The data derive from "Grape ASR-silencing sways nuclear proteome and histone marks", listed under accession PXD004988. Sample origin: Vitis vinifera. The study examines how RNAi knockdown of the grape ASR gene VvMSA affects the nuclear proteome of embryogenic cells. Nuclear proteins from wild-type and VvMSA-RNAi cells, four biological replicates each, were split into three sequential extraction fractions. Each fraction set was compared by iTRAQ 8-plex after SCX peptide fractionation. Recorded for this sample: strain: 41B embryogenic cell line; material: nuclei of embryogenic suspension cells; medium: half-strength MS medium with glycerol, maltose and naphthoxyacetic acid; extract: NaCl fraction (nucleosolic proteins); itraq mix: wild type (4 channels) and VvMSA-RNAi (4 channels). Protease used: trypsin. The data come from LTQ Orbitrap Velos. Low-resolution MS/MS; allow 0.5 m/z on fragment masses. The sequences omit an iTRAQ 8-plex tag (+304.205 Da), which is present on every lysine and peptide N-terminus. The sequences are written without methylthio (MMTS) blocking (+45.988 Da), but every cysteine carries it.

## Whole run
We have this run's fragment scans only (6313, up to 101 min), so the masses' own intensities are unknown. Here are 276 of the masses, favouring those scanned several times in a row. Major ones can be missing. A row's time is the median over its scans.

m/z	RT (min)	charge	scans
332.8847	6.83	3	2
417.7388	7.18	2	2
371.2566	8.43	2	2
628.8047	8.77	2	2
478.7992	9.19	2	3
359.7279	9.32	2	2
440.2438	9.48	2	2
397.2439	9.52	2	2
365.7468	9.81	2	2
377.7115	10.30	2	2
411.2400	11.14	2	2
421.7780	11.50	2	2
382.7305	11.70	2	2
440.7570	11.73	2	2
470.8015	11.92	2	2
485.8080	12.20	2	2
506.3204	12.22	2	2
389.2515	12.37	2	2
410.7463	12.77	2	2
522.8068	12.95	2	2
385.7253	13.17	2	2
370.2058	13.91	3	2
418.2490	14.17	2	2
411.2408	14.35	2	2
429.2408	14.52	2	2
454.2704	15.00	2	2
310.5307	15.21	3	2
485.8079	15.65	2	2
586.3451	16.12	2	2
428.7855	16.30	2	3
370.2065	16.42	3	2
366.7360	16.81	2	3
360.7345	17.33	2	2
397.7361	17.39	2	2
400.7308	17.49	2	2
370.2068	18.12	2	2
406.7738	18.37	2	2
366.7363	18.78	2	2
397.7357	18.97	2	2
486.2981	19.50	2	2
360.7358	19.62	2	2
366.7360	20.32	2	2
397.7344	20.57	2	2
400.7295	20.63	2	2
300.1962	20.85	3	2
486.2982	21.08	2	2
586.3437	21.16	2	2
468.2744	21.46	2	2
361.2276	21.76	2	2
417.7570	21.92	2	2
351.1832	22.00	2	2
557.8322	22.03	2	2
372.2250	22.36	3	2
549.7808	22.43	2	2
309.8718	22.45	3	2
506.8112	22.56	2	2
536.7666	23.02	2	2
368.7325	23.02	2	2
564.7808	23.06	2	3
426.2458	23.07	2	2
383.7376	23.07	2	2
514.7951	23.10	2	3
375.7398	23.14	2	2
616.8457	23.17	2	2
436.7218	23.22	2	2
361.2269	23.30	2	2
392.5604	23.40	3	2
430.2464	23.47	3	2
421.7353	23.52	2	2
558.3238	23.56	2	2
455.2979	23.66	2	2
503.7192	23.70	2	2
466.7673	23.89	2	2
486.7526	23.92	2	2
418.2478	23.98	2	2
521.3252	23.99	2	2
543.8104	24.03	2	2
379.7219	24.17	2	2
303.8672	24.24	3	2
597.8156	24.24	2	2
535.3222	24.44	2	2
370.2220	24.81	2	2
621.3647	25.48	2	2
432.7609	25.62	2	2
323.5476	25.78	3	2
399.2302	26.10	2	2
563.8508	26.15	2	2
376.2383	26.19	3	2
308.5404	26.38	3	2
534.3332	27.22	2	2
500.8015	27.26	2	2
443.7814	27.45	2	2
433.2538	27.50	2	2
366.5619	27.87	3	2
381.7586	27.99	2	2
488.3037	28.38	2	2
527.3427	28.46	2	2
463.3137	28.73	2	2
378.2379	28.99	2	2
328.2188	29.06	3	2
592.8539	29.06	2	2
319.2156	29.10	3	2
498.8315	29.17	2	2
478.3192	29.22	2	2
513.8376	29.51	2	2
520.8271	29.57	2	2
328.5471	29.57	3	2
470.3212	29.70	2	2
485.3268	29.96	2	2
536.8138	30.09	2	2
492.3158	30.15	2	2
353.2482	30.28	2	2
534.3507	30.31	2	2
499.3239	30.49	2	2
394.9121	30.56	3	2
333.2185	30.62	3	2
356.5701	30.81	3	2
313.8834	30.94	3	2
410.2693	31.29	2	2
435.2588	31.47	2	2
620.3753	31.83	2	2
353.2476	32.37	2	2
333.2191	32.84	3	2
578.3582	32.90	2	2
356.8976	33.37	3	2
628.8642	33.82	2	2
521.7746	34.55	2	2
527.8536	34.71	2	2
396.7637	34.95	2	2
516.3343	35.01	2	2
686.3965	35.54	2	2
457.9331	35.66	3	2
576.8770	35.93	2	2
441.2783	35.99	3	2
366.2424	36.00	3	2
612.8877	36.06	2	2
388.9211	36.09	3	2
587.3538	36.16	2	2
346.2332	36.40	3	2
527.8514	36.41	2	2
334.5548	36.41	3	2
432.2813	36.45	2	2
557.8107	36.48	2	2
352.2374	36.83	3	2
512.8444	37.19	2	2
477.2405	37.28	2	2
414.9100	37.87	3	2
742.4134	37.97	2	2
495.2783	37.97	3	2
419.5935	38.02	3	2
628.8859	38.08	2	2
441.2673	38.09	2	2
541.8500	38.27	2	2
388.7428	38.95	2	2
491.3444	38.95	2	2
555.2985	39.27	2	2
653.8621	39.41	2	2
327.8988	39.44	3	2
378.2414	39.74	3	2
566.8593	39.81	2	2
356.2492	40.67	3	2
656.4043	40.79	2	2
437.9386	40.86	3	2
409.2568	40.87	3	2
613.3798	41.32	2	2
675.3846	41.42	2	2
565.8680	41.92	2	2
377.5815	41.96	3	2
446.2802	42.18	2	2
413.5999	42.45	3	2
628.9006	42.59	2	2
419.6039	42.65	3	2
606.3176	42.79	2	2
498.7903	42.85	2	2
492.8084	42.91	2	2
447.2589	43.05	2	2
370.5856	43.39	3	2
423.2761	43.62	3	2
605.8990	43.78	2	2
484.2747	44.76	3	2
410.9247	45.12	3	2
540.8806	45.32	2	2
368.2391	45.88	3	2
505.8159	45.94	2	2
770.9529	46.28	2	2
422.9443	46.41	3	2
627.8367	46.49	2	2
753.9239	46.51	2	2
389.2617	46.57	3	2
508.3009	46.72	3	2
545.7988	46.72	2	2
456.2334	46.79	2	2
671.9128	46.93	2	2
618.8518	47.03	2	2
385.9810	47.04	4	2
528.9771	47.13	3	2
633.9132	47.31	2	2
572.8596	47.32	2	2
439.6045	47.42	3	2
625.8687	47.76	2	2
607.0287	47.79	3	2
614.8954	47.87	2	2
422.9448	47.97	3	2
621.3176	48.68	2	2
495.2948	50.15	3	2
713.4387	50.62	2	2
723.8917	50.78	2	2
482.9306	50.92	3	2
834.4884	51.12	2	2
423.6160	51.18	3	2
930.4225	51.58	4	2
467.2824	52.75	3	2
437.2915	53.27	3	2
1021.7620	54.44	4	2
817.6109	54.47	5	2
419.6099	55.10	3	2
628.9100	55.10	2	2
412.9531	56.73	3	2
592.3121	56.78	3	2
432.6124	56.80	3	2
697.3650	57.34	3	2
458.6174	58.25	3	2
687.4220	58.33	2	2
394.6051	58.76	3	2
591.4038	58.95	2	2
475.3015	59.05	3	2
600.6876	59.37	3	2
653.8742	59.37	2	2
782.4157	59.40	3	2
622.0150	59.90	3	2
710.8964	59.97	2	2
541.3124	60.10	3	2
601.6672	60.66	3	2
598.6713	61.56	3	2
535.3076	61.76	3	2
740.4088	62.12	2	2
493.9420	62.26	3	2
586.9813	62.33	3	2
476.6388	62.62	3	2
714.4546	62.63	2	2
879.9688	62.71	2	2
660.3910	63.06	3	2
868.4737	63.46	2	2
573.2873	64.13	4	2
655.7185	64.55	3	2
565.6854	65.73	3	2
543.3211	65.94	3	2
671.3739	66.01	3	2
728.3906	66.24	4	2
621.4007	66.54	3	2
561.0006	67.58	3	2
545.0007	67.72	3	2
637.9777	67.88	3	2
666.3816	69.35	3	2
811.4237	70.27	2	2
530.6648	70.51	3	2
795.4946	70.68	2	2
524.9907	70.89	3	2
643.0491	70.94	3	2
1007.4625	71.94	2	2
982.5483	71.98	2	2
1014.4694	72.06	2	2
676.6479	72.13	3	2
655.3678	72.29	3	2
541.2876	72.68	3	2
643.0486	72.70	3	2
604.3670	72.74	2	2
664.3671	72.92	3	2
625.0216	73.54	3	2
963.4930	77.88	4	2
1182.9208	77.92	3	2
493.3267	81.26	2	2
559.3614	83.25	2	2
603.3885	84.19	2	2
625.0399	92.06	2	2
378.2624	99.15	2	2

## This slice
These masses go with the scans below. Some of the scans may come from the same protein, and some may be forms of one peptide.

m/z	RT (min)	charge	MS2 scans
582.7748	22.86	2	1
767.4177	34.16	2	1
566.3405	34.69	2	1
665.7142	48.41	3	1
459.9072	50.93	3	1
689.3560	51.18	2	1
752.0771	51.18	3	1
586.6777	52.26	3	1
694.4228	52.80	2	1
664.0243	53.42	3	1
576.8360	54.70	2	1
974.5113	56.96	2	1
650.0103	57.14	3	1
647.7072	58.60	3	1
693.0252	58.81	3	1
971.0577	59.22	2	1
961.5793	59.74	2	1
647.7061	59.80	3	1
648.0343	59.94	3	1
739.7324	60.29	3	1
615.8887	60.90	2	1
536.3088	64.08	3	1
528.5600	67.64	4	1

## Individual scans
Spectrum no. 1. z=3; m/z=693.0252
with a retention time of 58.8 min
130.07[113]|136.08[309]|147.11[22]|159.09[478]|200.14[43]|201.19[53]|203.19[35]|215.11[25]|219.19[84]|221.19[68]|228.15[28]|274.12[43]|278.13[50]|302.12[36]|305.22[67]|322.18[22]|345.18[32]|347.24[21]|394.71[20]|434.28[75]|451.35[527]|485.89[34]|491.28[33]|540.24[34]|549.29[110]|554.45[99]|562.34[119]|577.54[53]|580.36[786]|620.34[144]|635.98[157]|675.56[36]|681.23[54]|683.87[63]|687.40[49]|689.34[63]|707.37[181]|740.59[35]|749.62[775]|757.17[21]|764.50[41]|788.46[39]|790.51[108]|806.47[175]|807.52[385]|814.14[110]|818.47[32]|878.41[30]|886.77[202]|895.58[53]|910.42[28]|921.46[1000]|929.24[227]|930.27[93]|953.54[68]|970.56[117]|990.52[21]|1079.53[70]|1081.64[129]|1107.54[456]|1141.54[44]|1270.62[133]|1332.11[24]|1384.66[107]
Matches:
1) EDASVDWYNLEK - 99%
Source protein: PWWP domain-containing protein (VvCHDh000309_2, A0A438E1Z8)
Annotation: y1 (451.35) | y2 (580.36) | y3(2+) (347.24) | y4 (807.52) | y5 (970.56) | y5(2+) (485.89) | b2 (549.29) | b3 (620.34) | b4 (707.37) | b5 (806.47) | b6 (921.46) | b7 (1107.54) | b7(2+) (554.45) | b8 (1270.62) | b8(2+) (635.98) | b9 (1384.66) | b10(2+) (749.62) | b11(2+) (814.14) | y2-H2O (562.34) | y4-NH3 (790.51) | y5-NH3 (953.54) | b4-H2O (689.34) | b5-H2O (788.46) | b9-H2O(2+) (683.87) | immonium Y (136.08) | immonium W (159.09)

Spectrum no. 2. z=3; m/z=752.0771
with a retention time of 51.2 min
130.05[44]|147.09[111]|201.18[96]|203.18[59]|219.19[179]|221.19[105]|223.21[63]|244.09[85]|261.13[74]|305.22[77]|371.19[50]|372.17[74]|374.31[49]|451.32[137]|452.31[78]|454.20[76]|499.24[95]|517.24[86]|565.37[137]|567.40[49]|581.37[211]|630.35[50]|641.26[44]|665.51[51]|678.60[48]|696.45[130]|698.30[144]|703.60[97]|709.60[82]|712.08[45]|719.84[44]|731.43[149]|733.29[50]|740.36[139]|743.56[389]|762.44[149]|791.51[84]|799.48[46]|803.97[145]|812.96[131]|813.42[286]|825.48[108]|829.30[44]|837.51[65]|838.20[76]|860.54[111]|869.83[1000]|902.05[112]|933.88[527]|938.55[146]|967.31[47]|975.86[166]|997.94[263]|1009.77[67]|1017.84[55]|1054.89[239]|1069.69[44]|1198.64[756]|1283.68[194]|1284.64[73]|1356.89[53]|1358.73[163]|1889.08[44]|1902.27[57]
Matches:
1) FEPLGKDQTIQQNQ - 99%
Source protein: Coilin (COIL_1, A0A438J5Y2)
Annotation: y1 (147.09) | y2 (261.13) | y4 (517.24) | y5 (630.35) | y6 (731.43) | y12(2+) (837.51) | y13(2+) (902.05) | b2 (581.37) | b3 (678.60) | b4 (791.51) | b6(2+) (641.26) | b7(2+) (698.30) | b8(2+) (762.44) | b9(2+) (813.42) | b10(2+) (869.83) | b11(2+) (933.88) | b12(2+) (997.94) | b13(2+) (1054.89) | y1-NH3 (130.05) | y2-NH3 (244.09) | y3-H2O (371.19) | y3-NH3 (372.17) | y4-H2O (499.24) | b9-H2O(2+) (803.97) | b10-H2O(2+) (860.54)

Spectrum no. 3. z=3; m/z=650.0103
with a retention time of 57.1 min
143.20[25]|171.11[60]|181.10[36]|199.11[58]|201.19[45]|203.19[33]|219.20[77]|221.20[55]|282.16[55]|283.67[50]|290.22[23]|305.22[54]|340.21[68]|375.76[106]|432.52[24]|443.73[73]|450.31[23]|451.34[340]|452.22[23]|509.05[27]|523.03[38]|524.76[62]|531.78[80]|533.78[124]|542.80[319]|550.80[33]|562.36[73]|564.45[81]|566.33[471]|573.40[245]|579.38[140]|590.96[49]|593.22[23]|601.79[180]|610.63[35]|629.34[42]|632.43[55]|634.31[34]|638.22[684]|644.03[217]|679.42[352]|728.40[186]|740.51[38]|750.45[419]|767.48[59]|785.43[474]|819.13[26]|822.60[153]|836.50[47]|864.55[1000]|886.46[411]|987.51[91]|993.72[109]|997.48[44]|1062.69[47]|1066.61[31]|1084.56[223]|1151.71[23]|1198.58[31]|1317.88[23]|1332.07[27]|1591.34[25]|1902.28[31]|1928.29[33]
Matches:
1) FNIANPTTGCQK - 99%
Source protein: 40S ribosomal protein S6 (VIT_07s0191g00060, D7TRL3)
Annotation: y1 (451.34) | y2 (579.38) | y2(2+) (290.22) | y3 (728.40) | y4 (785.43) | y5 (886.46) | y5(2+) (443.73) | y6 (987.51) | y7 (1084.56) | y7(2+) (542.80) | y8 (1198.58) | b2 (566.33) | b2(2+) (283.67) | b3 (679.42) | b3(2+) (340.21) | b4 (750.45) | b4(2+) (375.76) | b5 (864.55) | b7 (1062.69) | b7(2+) (531.78) | y2-NH3 (562.36) | y4-H2O (767.48) | y7-H2O (1066.61) | y7-H2O(2+) (533.78) | y8-H2O(2+) (590.96) | b7-H2O(2+) (523.03) | b8-H2O(2+) (573.40) | b9-H2O(2+) (601.79) | a5 (836.50) | precursor-H2O(3+) (644.03)

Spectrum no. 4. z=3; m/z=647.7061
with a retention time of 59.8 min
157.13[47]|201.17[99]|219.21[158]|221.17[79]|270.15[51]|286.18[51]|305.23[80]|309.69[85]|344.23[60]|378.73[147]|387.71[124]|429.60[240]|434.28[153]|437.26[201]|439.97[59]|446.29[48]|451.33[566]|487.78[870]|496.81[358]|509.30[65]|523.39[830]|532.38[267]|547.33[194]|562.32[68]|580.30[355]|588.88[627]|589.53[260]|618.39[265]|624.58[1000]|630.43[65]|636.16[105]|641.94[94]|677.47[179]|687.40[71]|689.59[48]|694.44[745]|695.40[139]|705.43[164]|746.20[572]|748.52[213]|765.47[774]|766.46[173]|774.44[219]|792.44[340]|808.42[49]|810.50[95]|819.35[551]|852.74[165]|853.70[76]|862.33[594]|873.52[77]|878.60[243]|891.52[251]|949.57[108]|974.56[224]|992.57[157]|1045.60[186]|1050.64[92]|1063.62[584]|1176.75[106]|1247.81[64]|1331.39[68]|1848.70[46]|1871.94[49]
Matches:
1) EIASSVTAIANEK - 99%
Source protein: Eukaryotic translation initiation factor 3 subunit J (VitviT2T_021029, A0ABY9D8L9)
Annotation: y1 (451.33) | y2 (580.30) | y3 (694.44) | y4 (765.47) | y5 (878.60) | y5(2+) (439.97) | y6 (949.57) | y7 (1050.64) | b1 (434.28) | b2 (547.33) | b3 (618.39) | b3(2+) (309.69) | b4 (705.43) | b5 (792.44) | b6 (891.52) | b6(2+) (446.29) | b7 (992.57) | b7(2+) (496.81) | b8 (1063.62) | b8(2+) (532.38) | b9 (1176.75) | b9(2+) (588.88) | b10 (1247.81) | b10(2+) (624.58) | b12(2+) (746.20) | y2-H2O (562.32) | y4-NH3 (748.52) | b4-H2O (687.40) | b5-H2O (774.44) | b6-H2O (873.52) | b6-H2O(2+) (437.26) | b7-H2O (974.56) | b7-H2O(2+) (487.78) | b8-H2O (1045.60) | b8-H2O(2+) (523.39) | a4 or y3-NH3 (677.47) | precursor-H2O(3+) (641.94) | y3+i (695.40) | y4+i (766.46)

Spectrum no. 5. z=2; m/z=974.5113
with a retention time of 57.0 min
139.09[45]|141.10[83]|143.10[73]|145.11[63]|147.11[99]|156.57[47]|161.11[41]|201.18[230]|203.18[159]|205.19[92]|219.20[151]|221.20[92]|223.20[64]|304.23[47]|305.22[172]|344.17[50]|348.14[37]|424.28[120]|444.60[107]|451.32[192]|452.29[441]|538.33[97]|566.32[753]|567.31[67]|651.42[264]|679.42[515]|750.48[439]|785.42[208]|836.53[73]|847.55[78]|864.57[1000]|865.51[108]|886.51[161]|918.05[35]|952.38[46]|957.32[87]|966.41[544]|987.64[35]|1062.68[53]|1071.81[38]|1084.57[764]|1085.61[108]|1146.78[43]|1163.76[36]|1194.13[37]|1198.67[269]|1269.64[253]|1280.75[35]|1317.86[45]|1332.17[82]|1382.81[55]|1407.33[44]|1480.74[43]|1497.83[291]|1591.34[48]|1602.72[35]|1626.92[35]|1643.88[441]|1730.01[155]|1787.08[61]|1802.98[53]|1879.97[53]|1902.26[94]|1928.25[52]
Same neutral mass as scan 3, at another charge and at about the same time. The peaks in common include scan 3's b5, b7, y1, y4, y5, y6, y7 and y8.
Matches:
1) FNIANPTTGCQK - 99%
Source protein: 40S ribosomal protein S6 (VIT_07s0191g00060, D7TRL3)
Annotation: y1 (451.32) | y4 (785.42) | y5 (886.51) | y6 (987.64) | y7 (1084.57) | y8 (1198.67) | y9 (1269.64) | y10 (1382.81) | b1 (452.29) | b2 (566.32) | b3 (679.42) | b4 (750.48) | b5 (864.57) | b7 (1062.68) | b8 (1163.76) | b11 (1497.83) | b5-NH3 (847.55) | b8-NH3 (1146.78) | b11-NH3 (1480.74) | a1 (424.28) | a2 (538.33) | a3 (651.42) | a5 (836.53) | precursor-NH3(2+) (966.41) | b2+i (567.31) | b5+i (865.51) | y7+i (1085.61)

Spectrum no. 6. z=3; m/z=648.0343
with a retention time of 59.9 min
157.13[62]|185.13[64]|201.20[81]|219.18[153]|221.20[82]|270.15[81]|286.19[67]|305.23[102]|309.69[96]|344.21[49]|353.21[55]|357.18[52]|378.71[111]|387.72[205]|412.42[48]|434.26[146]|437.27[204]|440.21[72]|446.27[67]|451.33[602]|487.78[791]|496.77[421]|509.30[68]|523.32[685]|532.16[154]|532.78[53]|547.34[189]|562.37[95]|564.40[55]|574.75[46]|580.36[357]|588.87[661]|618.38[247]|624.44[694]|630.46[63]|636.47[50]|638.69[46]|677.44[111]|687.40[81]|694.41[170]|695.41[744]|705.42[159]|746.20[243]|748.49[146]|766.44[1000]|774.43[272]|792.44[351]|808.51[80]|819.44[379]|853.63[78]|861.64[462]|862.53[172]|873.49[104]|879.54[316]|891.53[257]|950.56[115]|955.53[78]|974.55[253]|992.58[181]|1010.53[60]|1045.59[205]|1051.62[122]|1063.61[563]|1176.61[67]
Relative to scan 4, this peptide measures about 0.98 Da heavier. Recurring here: that scan's b8, b8(2+), b9, b9(2+), b10(2+), y1, y2 and y5(2+).
Matches:
1) EIASSVTAIAN[Deamidated]EK - 98%
Source protein: Eukaryotic translation initiation factor 3 subunit J (VitviT2T_021029, A0ABY9D8L9)
Annotation: y1 (451.33) | y2 (580.36) | y3 (695.41) | y4 (766.44) | y5 (879.54) | y5(2+) (440.21) | y6 (950.56) | y7 (1051.62) | b1 (434.26) | b2 (547.34) | b3 (618.38) | b3(2+) (309.69) | b4 (705.42) | b4(2+) (353.21) | b5 (792.44) | b6 (891.53) | b6(2+) (446.27) | b7 (992.58) | b7(2+) (496.77) | b8 (1063.61) | b8(2+) (532.16) | b9 (1176.61) | b9(2+) (588.87) | b10(2+) (624.44) | y2-H2O (562.37) | y4-H2O (748.49) | b4-H2O (687.40) | b5-H2O (774.43) | b6-H2O (873.49) | b6-H2O(2+) (437.27) | b7-H2O (974.55) | b7-H2O(2+) (487.78) | b8-H2O (1045.59) | b8-H2O(2+) (523.32) | y3-H2O or a4 (677.44)

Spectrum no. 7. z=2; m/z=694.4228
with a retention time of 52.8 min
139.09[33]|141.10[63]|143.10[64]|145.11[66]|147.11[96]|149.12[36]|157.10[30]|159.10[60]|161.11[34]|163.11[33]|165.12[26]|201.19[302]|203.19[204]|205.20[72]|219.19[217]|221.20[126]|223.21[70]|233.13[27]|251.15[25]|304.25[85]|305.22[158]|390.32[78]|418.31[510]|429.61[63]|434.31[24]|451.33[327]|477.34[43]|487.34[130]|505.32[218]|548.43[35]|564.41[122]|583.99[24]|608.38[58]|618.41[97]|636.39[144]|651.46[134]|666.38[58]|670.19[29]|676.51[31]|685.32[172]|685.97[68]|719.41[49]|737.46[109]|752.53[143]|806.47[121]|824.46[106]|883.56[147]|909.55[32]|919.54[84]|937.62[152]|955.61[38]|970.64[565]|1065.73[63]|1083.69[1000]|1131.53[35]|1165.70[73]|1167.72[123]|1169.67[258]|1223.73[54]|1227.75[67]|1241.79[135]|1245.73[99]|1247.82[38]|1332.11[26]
Matches:
1) LSMTSLK - 98%
Source protein: a variant or close relative of Eukaryotic translation initiation factor 3 subunit J (VitviT2T_021029, A0ABY9D8L9)
Annotation: y1 (451.33) | y2 (564.41) | y3 (651.46) | y4 (752.53) | y5 (883.56) | y6 (970.64) | b1 (418.31) | b2 (505.32) | b3 (636.39) | b4 (737.46) | b5 (824.46) | b6 (937.62) | y1-NH3 (434.31) | b2-H2O (487.34) | b3-H2O (618.41) | b4-H2O (719.41) | b5-H2O (806.47) | b6-H2O (919.54) | a1 (390.32) | a2 (477.34) | a3 (608.38) | a6 (909.55) | precursor-H2O(2+) (685.32)

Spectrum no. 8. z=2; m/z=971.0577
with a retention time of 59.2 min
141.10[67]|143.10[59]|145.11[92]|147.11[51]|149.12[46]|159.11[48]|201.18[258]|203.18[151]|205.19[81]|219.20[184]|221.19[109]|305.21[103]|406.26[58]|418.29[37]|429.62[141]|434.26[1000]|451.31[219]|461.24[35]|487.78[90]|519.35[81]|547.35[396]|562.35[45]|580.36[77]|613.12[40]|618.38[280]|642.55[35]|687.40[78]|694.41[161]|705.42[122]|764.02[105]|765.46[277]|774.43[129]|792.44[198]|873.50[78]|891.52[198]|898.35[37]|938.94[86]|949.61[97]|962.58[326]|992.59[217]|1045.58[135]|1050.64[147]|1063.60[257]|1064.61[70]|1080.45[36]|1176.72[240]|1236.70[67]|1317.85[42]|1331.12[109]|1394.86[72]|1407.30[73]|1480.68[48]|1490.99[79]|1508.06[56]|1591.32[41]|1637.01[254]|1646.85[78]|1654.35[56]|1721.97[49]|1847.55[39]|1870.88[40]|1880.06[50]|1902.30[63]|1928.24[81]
Same neutral mass as scan 4, in a different charge state. Shared peaks include that scan's b8, b9, y1, y2, y3, y4, y6 and y7.
Matches:
1) EIASSVTAIANEK - 99%
Source protein: Eukaryotic translation initiation factor 3 subunit J (VitviT2T_021029, A0ABY9D8L9)
Annotation: y1 (451.31) | y2 (580.36) | y3 (694.41) | y4 (765.46) | y6 (949.61) | y7 (1050.64) | y9 (1236.70) | y11 (1394.86) | y12 (1508.06) | b1 (434.26) | b2 (547.35) | b3 (618.38) | b4 (705.42) | b5 (792.44) | b6 (891.52) | b7 (992.59) | b8 (1063.60) | b9 (1176.72) | y2-H2O (562.35) | b4-H2O (687.40) | b5-H2O (774.43) | b6-H2O (873.50) | b8-H2O (1045.58) | a1 (406.26) | a2 (519.35) | b8+i (1064.61)

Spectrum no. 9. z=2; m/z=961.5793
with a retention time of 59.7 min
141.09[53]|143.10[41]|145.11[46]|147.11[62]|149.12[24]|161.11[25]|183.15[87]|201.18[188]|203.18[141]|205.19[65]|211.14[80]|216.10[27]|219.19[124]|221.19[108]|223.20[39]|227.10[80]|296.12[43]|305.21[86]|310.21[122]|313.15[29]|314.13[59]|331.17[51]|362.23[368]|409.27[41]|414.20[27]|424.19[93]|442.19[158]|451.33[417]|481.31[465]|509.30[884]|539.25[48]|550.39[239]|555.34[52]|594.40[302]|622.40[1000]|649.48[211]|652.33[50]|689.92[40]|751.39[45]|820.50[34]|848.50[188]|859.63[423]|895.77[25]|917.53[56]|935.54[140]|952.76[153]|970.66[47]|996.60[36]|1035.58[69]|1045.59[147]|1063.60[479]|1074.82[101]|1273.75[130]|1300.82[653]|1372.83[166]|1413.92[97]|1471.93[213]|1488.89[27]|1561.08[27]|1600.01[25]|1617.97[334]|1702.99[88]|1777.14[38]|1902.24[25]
Matches:
1) GFLPESQPIVVK - 99%
Source protein: 60S ribosomal protein L27a-3 (RPL27AC_1, A0A438J5P4)
Annotation: y1 (451.33) | y2 (550.39) | y3 (649.48) | y5 (859.63) | y7 (1074.82) | y9 (1300.82) | y10 (1413.92) | y11 (1561.08) | b1 (362.23) | b2 (509.30) | b3 (622.40) | b5 (848.50) | b6 (935.54) | b7 (1063.60) | b9 (1273.75) | b10 (1372.83) | b11 (1471.93) | y6-NH3 (970.66) | b6-H2O (917.53) | b7-H2O (1045.59) | a2 (481.31) | a3 (594.40) | a5 (820.50) | a7 (1035.58) | precursor-H2O(2+) (952.76)

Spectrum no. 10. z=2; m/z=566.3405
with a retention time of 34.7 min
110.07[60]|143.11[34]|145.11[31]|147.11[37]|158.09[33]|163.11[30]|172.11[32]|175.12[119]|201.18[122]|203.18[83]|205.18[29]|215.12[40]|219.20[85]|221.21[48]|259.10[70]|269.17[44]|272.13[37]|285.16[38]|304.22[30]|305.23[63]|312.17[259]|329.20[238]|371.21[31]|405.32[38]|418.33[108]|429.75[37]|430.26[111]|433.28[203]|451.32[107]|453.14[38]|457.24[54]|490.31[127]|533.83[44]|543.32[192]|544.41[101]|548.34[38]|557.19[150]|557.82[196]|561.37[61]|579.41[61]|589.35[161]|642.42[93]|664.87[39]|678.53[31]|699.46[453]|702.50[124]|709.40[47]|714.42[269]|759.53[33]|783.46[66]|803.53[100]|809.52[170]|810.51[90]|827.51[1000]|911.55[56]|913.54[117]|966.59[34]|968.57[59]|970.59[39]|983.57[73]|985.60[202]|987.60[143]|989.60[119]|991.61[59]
Matches:
1) QGVLTPGR - 98%
Source protein: 40S ribosomal protein S6 (VIT_07s0191g00060, D7TRL3)
Annotation: y1 (175.12) | y3 (329.20) | y4 (430.26) | y5 (543.32) | y6 (642.42) | y7 (699.46) | b1 (433.28) | b2 (490.31) | b3 (589.35) | b4 (702.50) | b5 (803.53) | y1-NH3 (158.09) | y2-NH3 (215.12) | y3-NH3 (312.17) | a1 (405.32) | a3 (561.37) | precursor-H2O(2+) (557.19)

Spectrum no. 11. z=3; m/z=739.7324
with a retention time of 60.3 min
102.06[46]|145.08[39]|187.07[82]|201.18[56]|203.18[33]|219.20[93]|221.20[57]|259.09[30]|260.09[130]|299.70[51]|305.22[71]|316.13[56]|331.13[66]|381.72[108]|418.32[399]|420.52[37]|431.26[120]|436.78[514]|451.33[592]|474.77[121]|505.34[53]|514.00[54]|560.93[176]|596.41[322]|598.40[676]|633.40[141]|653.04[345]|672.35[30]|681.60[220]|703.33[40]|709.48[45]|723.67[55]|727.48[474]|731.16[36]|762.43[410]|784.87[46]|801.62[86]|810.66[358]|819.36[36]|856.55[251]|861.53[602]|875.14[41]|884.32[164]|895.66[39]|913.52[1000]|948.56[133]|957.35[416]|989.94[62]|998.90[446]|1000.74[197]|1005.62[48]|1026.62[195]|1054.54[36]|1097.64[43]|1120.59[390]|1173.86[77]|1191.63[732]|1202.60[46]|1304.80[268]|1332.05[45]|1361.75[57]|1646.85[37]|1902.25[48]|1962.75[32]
Matches:
1) ISQEVSGDALGEEFK - 99%
Source protein: 40S ribosomal protein S6 (VIT_07s0191g00060, D7TRL3)
Annotation: y1 (451.33) | y2 (598.40) | y2(2+) (299.70) | y3 (727.48) | y4 (856.55) | y5 (913.52) | y6 (1026.62) | y6(2+) (514.00) | y7 (1097.64) | b1 (418.32) | b2 (505.34) | b3 (633.40) | b4 (762.43) | b4(2+) (381.72) | b5 (861.53) | b5(2+) (431.26) | b6 (948.56) | b6(2+) (474.77) | b7 (1005.62) | b8 (1120.59) | b8(2+) (560.93) | b9 (1191.63) | b9(2+) (596.41) | b10 (1304.80) | b10(2+) (653.04) | b11 (1361.75) | b11(2+) (681.60) | b13(2+) (810.66) | b14(2+) (884.32) | y3-H2O (709.48) | b11-H2O(2+) (672.35) | b13-H2O(2+) (801.62) | b14-H2O(2+) (875.14)

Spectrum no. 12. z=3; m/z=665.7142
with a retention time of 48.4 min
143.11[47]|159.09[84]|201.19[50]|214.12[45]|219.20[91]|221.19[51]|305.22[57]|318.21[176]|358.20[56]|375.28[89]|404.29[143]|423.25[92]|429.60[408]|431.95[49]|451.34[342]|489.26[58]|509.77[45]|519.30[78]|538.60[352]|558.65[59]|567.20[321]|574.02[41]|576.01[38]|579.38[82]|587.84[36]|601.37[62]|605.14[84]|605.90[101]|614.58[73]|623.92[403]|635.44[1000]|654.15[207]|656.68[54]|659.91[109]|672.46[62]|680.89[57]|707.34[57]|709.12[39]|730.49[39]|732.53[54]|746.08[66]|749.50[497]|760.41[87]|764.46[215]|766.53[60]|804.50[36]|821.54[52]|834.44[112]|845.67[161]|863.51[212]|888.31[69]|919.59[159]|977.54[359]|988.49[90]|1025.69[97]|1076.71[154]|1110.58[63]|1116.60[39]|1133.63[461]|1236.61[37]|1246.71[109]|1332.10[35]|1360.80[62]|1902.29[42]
Matches:
1) VN[Deamidated]GSTVNVGINPSK - 99%
Source protein: KOW domain-containing protein (VIT_14s0006g02470, F6HSQ0)
Annotation: y1 (451.34) | y3 (635.44) | y3(2+) (318.21) | y4 (749.50) | y4(2+) (375.28) | y5(2+) (431.95) | y6 (919.59) | y7(2+) (509.77) | b1 (404.29) | b2 (519.30) | b5 (764.46) | b6 (863.51) | b7 (977.54) | b7(2+) (489.26) | b8 (1076.71) | b9 (1133.63) | b10 (1246.71) | b10(2+) (623.92) | b11 (1360.80) | b11(2+) (680.89) | y4-NH3 (732.53) | b9-NH3 (1116.60) | b8(2+) or y2 (538.60) | y8(2+) or b9(2+) (567.20) | precursor-H2O(3+) (659.91)

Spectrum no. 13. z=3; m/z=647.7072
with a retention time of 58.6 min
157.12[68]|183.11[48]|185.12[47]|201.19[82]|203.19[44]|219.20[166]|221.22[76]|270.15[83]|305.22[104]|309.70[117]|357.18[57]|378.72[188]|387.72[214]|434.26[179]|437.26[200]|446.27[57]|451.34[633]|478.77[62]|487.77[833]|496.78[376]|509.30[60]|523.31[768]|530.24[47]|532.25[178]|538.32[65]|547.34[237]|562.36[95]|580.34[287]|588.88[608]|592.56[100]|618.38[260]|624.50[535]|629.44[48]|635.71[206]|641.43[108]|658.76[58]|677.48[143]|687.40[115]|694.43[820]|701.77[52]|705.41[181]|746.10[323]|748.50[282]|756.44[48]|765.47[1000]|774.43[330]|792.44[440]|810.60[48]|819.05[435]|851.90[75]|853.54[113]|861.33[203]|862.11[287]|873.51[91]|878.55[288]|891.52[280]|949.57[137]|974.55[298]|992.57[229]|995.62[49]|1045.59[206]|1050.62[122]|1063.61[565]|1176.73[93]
Same neutral mass as scan 8, at another charge. Shared peaks include scan 8's b8, b9, y1, y2, y3, y4, y6 and y7.
Matches:
1) EIASSVTAIANEK - 99%
Source protein: Eukaryotic translation initiation factor 3 subunit J (VitviT2T_021029, A0ABY9D8L9)
Annotation: y1 (451.34) | y2 (580.34) | y3 (694.43) | y4 (765.47) | y5 (878.55) | y6 (949.57) | y7 (1050.62) | b1 (434.26) | b2 (547.34) | b3 (618.38) | b3(2+) (309.70) | b4 (705.41) | b5 (792.44) | b6 (891.52) | b6(2+) (446.27) | b7 (992.57) | b7(2+) (496.78) | b8 (1063.61) | b8(2+) (532.25) | b9 (1176.73) | b9(2+) (588.88) | b10(2+) (624.50) | b12(2+) (746.10) | y2-H2O (562.36) | y4-NH3 (748.50) | b4-H2O (687.40) | b5-H2O (774.43) | b6-H2O (873.51) | b6-H2O(2+) (437.26) | b7-H2O (974.55) | b7-H2O(2+) (487.77) | b8-H2O (1045.59) | b8-H2O(2+) (523.31) | y3-NH3 or a4 (677.48)

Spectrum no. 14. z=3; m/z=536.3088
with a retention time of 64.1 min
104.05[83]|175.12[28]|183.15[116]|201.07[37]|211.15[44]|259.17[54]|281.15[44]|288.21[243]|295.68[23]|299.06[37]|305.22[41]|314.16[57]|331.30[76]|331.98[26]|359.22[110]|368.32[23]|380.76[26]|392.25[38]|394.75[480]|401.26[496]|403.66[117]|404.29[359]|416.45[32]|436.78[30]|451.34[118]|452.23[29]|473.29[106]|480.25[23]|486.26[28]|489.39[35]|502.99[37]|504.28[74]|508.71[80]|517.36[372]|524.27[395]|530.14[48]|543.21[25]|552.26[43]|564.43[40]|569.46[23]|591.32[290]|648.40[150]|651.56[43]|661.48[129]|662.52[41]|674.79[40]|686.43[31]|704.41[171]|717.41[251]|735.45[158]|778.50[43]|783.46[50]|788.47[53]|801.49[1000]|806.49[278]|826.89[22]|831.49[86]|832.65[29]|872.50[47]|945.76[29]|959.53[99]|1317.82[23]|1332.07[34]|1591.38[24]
Matches:
1) VLMSAPLSTDLR - 99%
Source protein: KOW domain-containing protein (VIT_14s0006g02470, F6HSQ0)
Annotation: y1 (175.12) | y2 (288.21) | y4 (504.28) | y5 (591.32) | y6 (704.41) | y7 (801.49) | y7(2+) (401.26) | y8 (872.50) | y8(2+) (436.78) | y9 (959.53) | y9(2+) (480.25) | b1 (404.29) | b2 (517.36) | b3 (648.40) | b4 (735.45) | b5 (806.49) | b5(2+) (403.66) | b7(2+) (508.71) | b8(2+) (552.26) | y4-H2O (486.26) | y6-H2O (686.43) | y7-H2O (783.46) | y7-H2O(2+) (392.25) | b5-H2O (788.47) | b10-H2O(2+) (651.56) | a2 (489.39) | a5 (778.50) | immonium M (104.05)

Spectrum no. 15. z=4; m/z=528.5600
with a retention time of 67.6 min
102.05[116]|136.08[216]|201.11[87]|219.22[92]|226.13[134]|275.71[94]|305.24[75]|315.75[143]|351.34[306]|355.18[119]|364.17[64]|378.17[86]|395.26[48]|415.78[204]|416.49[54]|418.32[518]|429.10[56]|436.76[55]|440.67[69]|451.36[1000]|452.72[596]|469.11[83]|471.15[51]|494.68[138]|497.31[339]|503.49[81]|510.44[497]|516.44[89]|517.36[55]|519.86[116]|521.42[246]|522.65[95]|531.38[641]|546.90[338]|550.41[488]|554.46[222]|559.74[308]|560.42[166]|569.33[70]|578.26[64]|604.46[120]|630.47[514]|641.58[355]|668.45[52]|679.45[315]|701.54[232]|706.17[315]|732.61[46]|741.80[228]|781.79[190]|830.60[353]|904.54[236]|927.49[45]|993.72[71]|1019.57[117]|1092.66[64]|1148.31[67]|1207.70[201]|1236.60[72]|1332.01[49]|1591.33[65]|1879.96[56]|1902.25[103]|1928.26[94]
Matches:
1) LLVAEYVDPQEVK - 99%
Source protein: 60S ribosomal protein L30 (RPL30_0, A0A438FZT1)
Annotation: y1 (451.36) | y1(2+) (226.13) | y2 (550.41) | y2(2+) (275.71) | y3 (679.45) | y5 (904.54) | y5(2+) (452.72) | y6 (1019.57) | y6(2+) (510.44) | y7(2+) (559.74) | y8(2+) (641.58) | y9(2+) (706.17) | y10(2+) (741.80) | b1 (418.32) | b2 (531.38) | b3 (630.47) | b3(2+) (315.75) | b4 (701.54) | b4(2+) (351.34) | b5 (830.60) | b5(2+) (415.78) | b6 (993.72) | b6(2+) (497.31) | b7 (1092.66) | b7(2+) (546.90) | b8 (1207.70) | b8(2+) (604.46) | b11(2+) (781.79) | y10-H2O(2+) (732.61) | a2 (503.49) | immonium Y (136.08)

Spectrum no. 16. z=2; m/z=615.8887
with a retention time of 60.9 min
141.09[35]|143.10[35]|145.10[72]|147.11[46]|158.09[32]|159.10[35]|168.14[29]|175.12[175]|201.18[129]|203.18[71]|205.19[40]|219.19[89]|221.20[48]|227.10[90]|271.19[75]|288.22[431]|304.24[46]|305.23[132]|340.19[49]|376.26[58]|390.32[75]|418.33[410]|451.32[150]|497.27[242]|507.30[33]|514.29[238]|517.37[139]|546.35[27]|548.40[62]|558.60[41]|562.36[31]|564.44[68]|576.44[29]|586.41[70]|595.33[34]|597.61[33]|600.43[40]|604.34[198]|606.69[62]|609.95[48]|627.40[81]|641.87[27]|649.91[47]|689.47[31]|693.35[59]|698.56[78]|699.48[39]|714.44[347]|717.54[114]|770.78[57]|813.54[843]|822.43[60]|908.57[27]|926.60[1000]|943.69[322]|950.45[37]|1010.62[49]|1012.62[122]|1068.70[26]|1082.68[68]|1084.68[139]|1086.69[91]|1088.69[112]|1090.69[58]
Matches:
1) IVSLPEIR - 98%
Source protein: Large ribosomal subunit protein bL9c (VITISV_017618, A5B1Y3)
Annotation: y1 (175.12) | y2 (288.22) | y4 (514.29) | y5 (627.40) | y6 (714.44) | y7 (813.54) | b1 (418.33) | b2 (517.37) | b3 (604.34) | b4 (717.54) | b6 (943.69) | y1-NH3 (158.09) | y2-NH3 (271.19) | y4-NH3 (497.27) | y5-H2O(2+) (305.23) | b3-H2O (586.41) | a1 (390.32) | a3 (576.44) | a4 (689.47)

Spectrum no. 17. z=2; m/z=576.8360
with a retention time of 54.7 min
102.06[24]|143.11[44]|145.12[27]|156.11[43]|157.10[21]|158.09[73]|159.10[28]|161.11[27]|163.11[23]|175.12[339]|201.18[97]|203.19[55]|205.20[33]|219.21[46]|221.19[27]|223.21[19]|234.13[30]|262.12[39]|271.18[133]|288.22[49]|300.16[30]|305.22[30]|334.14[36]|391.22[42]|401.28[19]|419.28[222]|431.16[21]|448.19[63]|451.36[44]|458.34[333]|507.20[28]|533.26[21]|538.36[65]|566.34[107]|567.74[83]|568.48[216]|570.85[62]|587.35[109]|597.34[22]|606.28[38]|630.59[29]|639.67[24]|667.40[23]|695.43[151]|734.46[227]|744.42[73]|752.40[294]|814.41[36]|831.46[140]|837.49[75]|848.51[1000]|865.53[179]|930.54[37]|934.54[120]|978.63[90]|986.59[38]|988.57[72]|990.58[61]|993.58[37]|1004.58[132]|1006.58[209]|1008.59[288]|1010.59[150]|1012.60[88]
Matches:
1) NFEGILR - 50%
2) NFEGLLR - 50%
The I/L forms fit the peaks equally well.
Source protein: Eukaryotic translation initiation factor 2 subunit beta (IF2B_1, A0A438KP14)
Annotation (best match): y1 (175.12) | y2 (288.22) | y3 (401.28) | y4 (458.34) | y5 (587.35) | y6 (734.46) | b1 (419.28) | b2 (566.34) | b3 (695.43) | b4 (752.40) | b5 (865.53) | b6 (978.63) | y1-NH3 (158.09) | y2-NH3 (271.18) | b5-NH3 (848.51) | a1 (391.22) | a2 (538.36) | a3 (667.40) | a5 (837.49) | precursor-H2O(2+) (567.74)

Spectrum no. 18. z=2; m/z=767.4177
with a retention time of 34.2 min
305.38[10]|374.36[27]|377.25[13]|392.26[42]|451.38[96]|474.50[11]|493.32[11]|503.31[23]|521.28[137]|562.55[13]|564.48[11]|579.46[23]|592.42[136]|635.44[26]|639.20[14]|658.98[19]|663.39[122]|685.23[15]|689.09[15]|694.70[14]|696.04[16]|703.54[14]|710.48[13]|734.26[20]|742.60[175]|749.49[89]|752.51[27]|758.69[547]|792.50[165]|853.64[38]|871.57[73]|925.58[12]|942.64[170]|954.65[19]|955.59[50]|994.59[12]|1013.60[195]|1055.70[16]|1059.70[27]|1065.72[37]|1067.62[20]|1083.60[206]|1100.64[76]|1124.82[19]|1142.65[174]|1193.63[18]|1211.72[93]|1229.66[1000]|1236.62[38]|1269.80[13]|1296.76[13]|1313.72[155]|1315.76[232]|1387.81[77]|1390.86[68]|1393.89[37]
Matches:
1) SEAAEYQK - 99%
Source protein: 40S ribosomal protein S6 (VIT_07s0191g00060, D7TRL3)
Annotation: y1 (451.38) | y2 (579.46) | y3 (742.60) | y4 (871.57) | y5 (942.64) | y6 (1013.60) | y7 (1142.65) | b1 (392.26) | b2 (521.28) | b3 (592.42) | b4 (663.39) | b5 (792.50) | b6 (955.59) | b7 (1083.60) | y4-H2O (853.64) | b2-H2O (503.31) | b7-H2O (1065.72) | a4 (635.44) | precursor-H2O(2+) (758.69)

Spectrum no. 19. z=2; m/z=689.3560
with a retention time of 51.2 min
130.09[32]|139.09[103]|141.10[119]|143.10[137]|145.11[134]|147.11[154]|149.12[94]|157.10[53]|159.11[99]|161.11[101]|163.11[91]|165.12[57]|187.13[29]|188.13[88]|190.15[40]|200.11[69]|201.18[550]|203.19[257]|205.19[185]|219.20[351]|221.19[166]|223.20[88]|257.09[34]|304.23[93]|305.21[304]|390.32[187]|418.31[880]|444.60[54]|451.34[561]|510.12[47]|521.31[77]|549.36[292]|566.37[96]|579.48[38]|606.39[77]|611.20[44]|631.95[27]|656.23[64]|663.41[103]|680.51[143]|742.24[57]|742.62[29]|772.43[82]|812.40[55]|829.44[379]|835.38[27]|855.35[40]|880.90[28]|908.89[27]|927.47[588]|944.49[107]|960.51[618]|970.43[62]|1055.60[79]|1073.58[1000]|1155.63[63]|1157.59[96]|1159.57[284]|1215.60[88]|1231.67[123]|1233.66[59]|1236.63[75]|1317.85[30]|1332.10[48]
Matches:
1) IMGGCDK - 98%
Source protein: 40S ribosomal protein S6 (VIT_07s0191g00060, D7TRL3)
Annotation: y1 (451.34) | y2 (566.37) | y4 (772.43) | y5 (829.44) | y6 (960.51) | b1 (418.31) | b2 (549.36) | b3 (606.39) | b4 (663.41) | b6 (927.47) | a1 (390.32) | a2 (521.31) | precursor-H2O(2+) (680.51)

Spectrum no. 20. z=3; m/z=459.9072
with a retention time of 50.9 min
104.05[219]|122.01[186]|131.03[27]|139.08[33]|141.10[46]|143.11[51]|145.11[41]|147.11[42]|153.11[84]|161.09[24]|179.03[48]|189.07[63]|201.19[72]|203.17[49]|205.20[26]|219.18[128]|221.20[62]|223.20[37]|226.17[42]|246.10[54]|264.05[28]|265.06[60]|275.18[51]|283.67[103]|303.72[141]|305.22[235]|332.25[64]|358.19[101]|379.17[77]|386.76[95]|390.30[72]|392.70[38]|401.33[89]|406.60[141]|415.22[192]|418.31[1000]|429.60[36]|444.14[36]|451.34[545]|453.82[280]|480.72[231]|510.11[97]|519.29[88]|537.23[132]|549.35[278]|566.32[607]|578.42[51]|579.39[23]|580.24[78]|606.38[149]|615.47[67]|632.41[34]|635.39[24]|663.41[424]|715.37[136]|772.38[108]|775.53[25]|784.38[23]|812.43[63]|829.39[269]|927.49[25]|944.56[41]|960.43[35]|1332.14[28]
The same neutral mass as scan 19, in a different charge state and at about the same time. The peaks in common include scan 19's b3, b4, b6, y1, y2, y4, y5 and y6.
Matches:
1) IMGGCDK - 99%
Source protein: 40S ribosomal protein S6 (VIT_07s0191g00060, D7TRL3)
Annotation: y1 (451.34) | y1(2+) (226.17) | y2 (566.32) | y2(2+) (283.67) | y3 (715.37) | y3(2+) (358.19) | y4 (772.38) | y4(2+) (386.76) | y5 (829.39) | y5(2+) (415.22) | y6 (960.43) | y6(2+) (480.72) | b1 (418.31) | b2 (549.35) | b3 (606.38) | b3(2+) (303.72) | b4 (663.41) | b4(2+) (332.25) | b5 (812.43) | b6 (927.49) | a1 (390.30) | a3 (578.42) | immonium M (104.05)

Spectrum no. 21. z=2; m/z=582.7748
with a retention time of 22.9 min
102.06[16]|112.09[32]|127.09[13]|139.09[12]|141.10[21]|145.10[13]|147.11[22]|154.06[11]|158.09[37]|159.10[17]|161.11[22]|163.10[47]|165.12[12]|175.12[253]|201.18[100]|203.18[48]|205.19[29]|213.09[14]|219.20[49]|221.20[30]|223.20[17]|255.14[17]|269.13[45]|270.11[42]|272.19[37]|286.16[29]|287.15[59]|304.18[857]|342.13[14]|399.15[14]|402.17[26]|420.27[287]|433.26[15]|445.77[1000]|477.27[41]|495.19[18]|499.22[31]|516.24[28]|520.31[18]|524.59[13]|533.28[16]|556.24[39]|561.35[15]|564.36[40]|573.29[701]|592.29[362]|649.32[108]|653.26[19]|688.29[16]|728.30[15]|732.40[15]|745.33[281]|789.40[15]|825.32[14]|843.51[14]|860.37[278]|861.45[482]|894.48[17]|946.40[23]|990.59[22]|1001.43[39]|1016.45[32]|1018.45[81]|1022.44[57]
Matches:
1) DGDGPDER - 90%
Source protein: Small acidic protein-like domain-containing protein (VitviT2T_012708, A0ABY9CFI9)
Annotation: y1 (175.12) | y2 (304.18) | y4 (516.24) | y5 (573.29) | y7 (745.33) | b1 (420.27) | b2 (477.27) | b3 (592.29) | b4 (649.32) | b6 (861.45) | b7 (990.59) | y1-NH3 (158.09) | y2-H2O (286.16) | y3-NH3 (402.17) | y4-NH3 (499.22) | y5-NH3 (556.24) | a3 (564.36)

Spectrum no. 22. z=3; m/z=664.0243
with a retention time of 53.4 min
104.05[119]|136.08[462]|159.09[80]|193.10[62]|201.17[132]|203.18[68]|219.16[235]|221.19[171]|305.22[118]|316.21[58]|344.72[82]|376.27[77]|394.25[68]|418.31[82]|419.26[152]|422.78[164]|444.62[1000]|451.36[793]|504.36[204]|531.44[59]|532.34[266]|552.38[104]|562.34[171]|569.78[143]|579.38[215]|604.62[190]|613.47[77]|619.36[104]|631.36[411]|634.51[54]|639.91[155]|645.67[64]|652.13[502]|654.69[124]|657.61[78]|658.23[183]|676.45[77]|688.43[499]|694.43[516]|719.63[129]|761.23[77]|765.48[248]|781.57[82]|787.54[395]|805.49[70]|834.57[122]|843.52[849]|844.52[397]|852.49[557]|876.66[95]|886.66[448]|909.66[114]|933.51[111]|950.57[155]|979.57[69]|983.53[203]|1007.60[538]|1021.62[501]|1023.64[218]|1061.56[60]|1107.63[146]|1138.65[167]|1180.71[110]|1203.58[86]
Matches:
1) NLVGVGYMSADQK - 90%
Source protein: Small acidic protein-like domain-containing protein (VitviT2T_012708, A0ABY9CFI9)
Annotation: y1 (451.36) | y2 (579.38) | y3 (694.43) | y4 (765.48) | y5 (852.49) | y6 (983.53) | y8 (1203.58) | y9(2+) (652.13) | b1 (419.26) | b2 (532.34) | b3 (631.36) | b3(2+) (316.21) | b4 (688.43) | b4(2+) (344.72) | b5 (787.54) | b5(2+) (394.25) | b6(2+) (422.78) | b7 (1007.60) | b8 (1138.65) | b8(2+) (569.78) | y2-NH3 (562.34) | y3-H2O (676.45) | y5-H2O (834.57) | b9-H2O(2+) (604.62) | b10-H2O(2+) (639.91) | a7 (979.57) | a2 or b7(2+) (504.36) | precursor-H2O(3+) (658.23) | immonium M (104.05) | immonium Y (136.08)

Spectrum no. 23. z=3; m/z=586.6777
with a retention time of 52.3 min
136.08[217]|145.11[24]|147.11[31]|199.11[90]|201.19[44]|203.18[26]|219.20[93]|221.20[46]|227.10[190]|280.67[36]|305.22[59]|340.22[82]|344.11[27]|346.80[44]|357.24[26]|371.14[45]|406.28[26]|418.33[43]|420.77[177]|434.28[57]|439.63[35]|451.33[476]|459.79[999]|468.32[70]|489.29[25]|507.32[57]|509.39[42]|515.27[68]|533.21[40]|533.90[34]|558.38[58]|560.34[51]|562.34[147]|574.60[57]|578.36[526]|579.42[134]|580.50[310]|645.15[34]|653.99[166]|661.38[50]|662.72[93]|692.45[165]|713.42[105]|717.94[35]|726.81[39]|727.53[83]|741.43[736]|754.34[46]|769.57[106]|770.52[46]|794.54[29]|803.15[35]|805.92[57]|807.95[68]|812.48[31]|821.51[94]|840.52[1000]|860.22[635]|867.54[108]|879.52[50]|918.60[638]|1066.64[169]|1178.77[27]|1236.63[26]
Matches:
1) TTAYVPELQK - 99%
Source protein: Pentatricopeptide repeat-containing protein (PCMP-E76_15, A0A438DK89)
Annotation: y1 (451.33) | y2 (579.42) | y3 (692.45) | y3(2+) (346.80) | y4 (821.51) | y5 (918.60) | y5(2+) (459.79) | y6(2+) (509.39) | b1 (406.28) | b2 (507.32) | b3 (578.36) | b4 (741.43) | b5 (840.52) | b5(2+) (420.77) | b7 (1066.64) | b7(2+) (533.90) | y1-NH3 (434.28) | y2-NH3 (562.34) | b2-H2O (489.29) | b3-H2O (560.34) | a4 (713.42) | precursor-H2O(3+) (580.50) | immonium Y (136.08)

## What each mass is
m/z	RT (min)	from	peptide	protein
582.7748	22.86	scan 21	DGDGPDER	Small acidic protein-like domain-containing protein (A0ABY9CFI9)
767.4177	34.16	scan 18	SEAAEYQK	40S ribosomal protein S6 (D7TRL3)
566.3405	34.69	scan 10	QGVLTPGR	40S ribosomal protein S6 (D7TRL3)
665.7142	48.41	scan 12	VN[Deamidated]GSTVNVGINPSK	KOW domain-containing protein (F6HSQ0)
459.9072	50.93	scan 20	IMGGCDK	40S ribosomal protein S6 (D7TRL3)
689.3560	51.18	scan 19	IMGGCDK	40S ribosomal protein S6 (D7TRL3)
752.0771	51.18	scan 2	FEPLGKDQTIQQNQ	Coilin (A0A438J5Y2)
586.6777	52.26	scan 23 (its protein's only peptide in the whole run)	TTAYVPELQK	Pentatricopeptide repeat-containing protein (A0A438DK89) (rests on one peptide)
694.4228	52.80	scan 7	LSMTSLK	a variant or close relative of Eukaryotic translation initiation factor 3 subunit J (A0ABY9D8L9)
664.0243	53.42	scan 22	NLVGVGYMSADQK	Small acidic protein-like domain-containing protein (A0ABY9CFI9)
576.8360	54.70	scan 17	NFEGILR (I or L uncertain)	Eukaryotic translation initiation factor 2 subunit beta (A0A438KP14)
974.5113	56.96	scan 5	FNIANPTTGCQK	40S ribosomal protein S6 (D7TRL3)
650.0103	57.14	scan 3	FNIANPTTGCQK	40S ribosomal protein S6 (D7TRL3)
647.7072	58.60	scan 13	EIASSVTAIANEK	Eukaryotic translation initiation factor 3 subunit J (A0ABY9D8L9)
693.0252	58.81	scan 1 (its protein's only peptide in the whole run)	EDASVDWYNLEK	PWWP domain-containing protein (A0A438E1Z8) (rests on one peptide)
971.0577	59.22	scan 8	EIASSVTAIANEK	Eukaryotic translation initiation factor 3 subunit J (A0ABY9D8L9)
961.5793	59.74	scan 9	GFLPESQPIVVK	60S ribosomal protein L27a-3 (A0A438J5P4)
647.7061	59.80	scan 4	EIASSVTAIANEK	Eukaryotic translation initiation factor 3 subunit J (A0ABY9D8L9)
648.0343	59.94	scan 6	EIASSVTAIAN[Deamidated]EK	Eukaryotic translation initiation factor 3 subunit J (A0ABY9D8L9)
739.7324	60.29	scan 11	ISQEVSGDALGEEFK	40S ribosomal protein S6 (D7TRL3)
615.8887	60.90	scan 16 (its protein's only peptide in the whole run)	IVSLPEIR	Large ribosomal subunit protein bL9c (A5B1Y3) (rests on one peptide)
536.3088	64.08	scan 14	VLMSAPLSTDLR	KOW domain-containing protein (F6HSQ0)
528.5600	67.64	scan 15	LLVAEYVDPQEVK	60S ribosomal protein L30 (A0A438FZT1)

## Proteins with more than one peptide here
- Scans 3, 5, 10, 11, 18, 19 and 20: 5 peptides of 40S ribosomal protein S6 (VIT_07s0191g00060, D7TRL3). These scans cover residues 3-14, 32-46, 52-58, 65-72 and 208-215 of its 249 residues.
- Scans 4, 6, 7, 8 and 13: 2 peptides of Eukaryotic translation initiation factor 3 subunit J (VitviT2T_021029, A0ABY9D8L9) or of its close relatives.
- Scans 12 and 14: 2 peptides of KOW domain-containing protein (VIT_14s0006g02470, F6HSQ0). These scans cover residues 49-60 and 110-123 of its 172 residues.
- Scans 21 and 22: 2 peptides of Small acidic protein-like domain-containing protein (VitviT2T_012708, A0ABY9CFI9). These scans cover residues 267-274 and 449-461 of its 612 residues.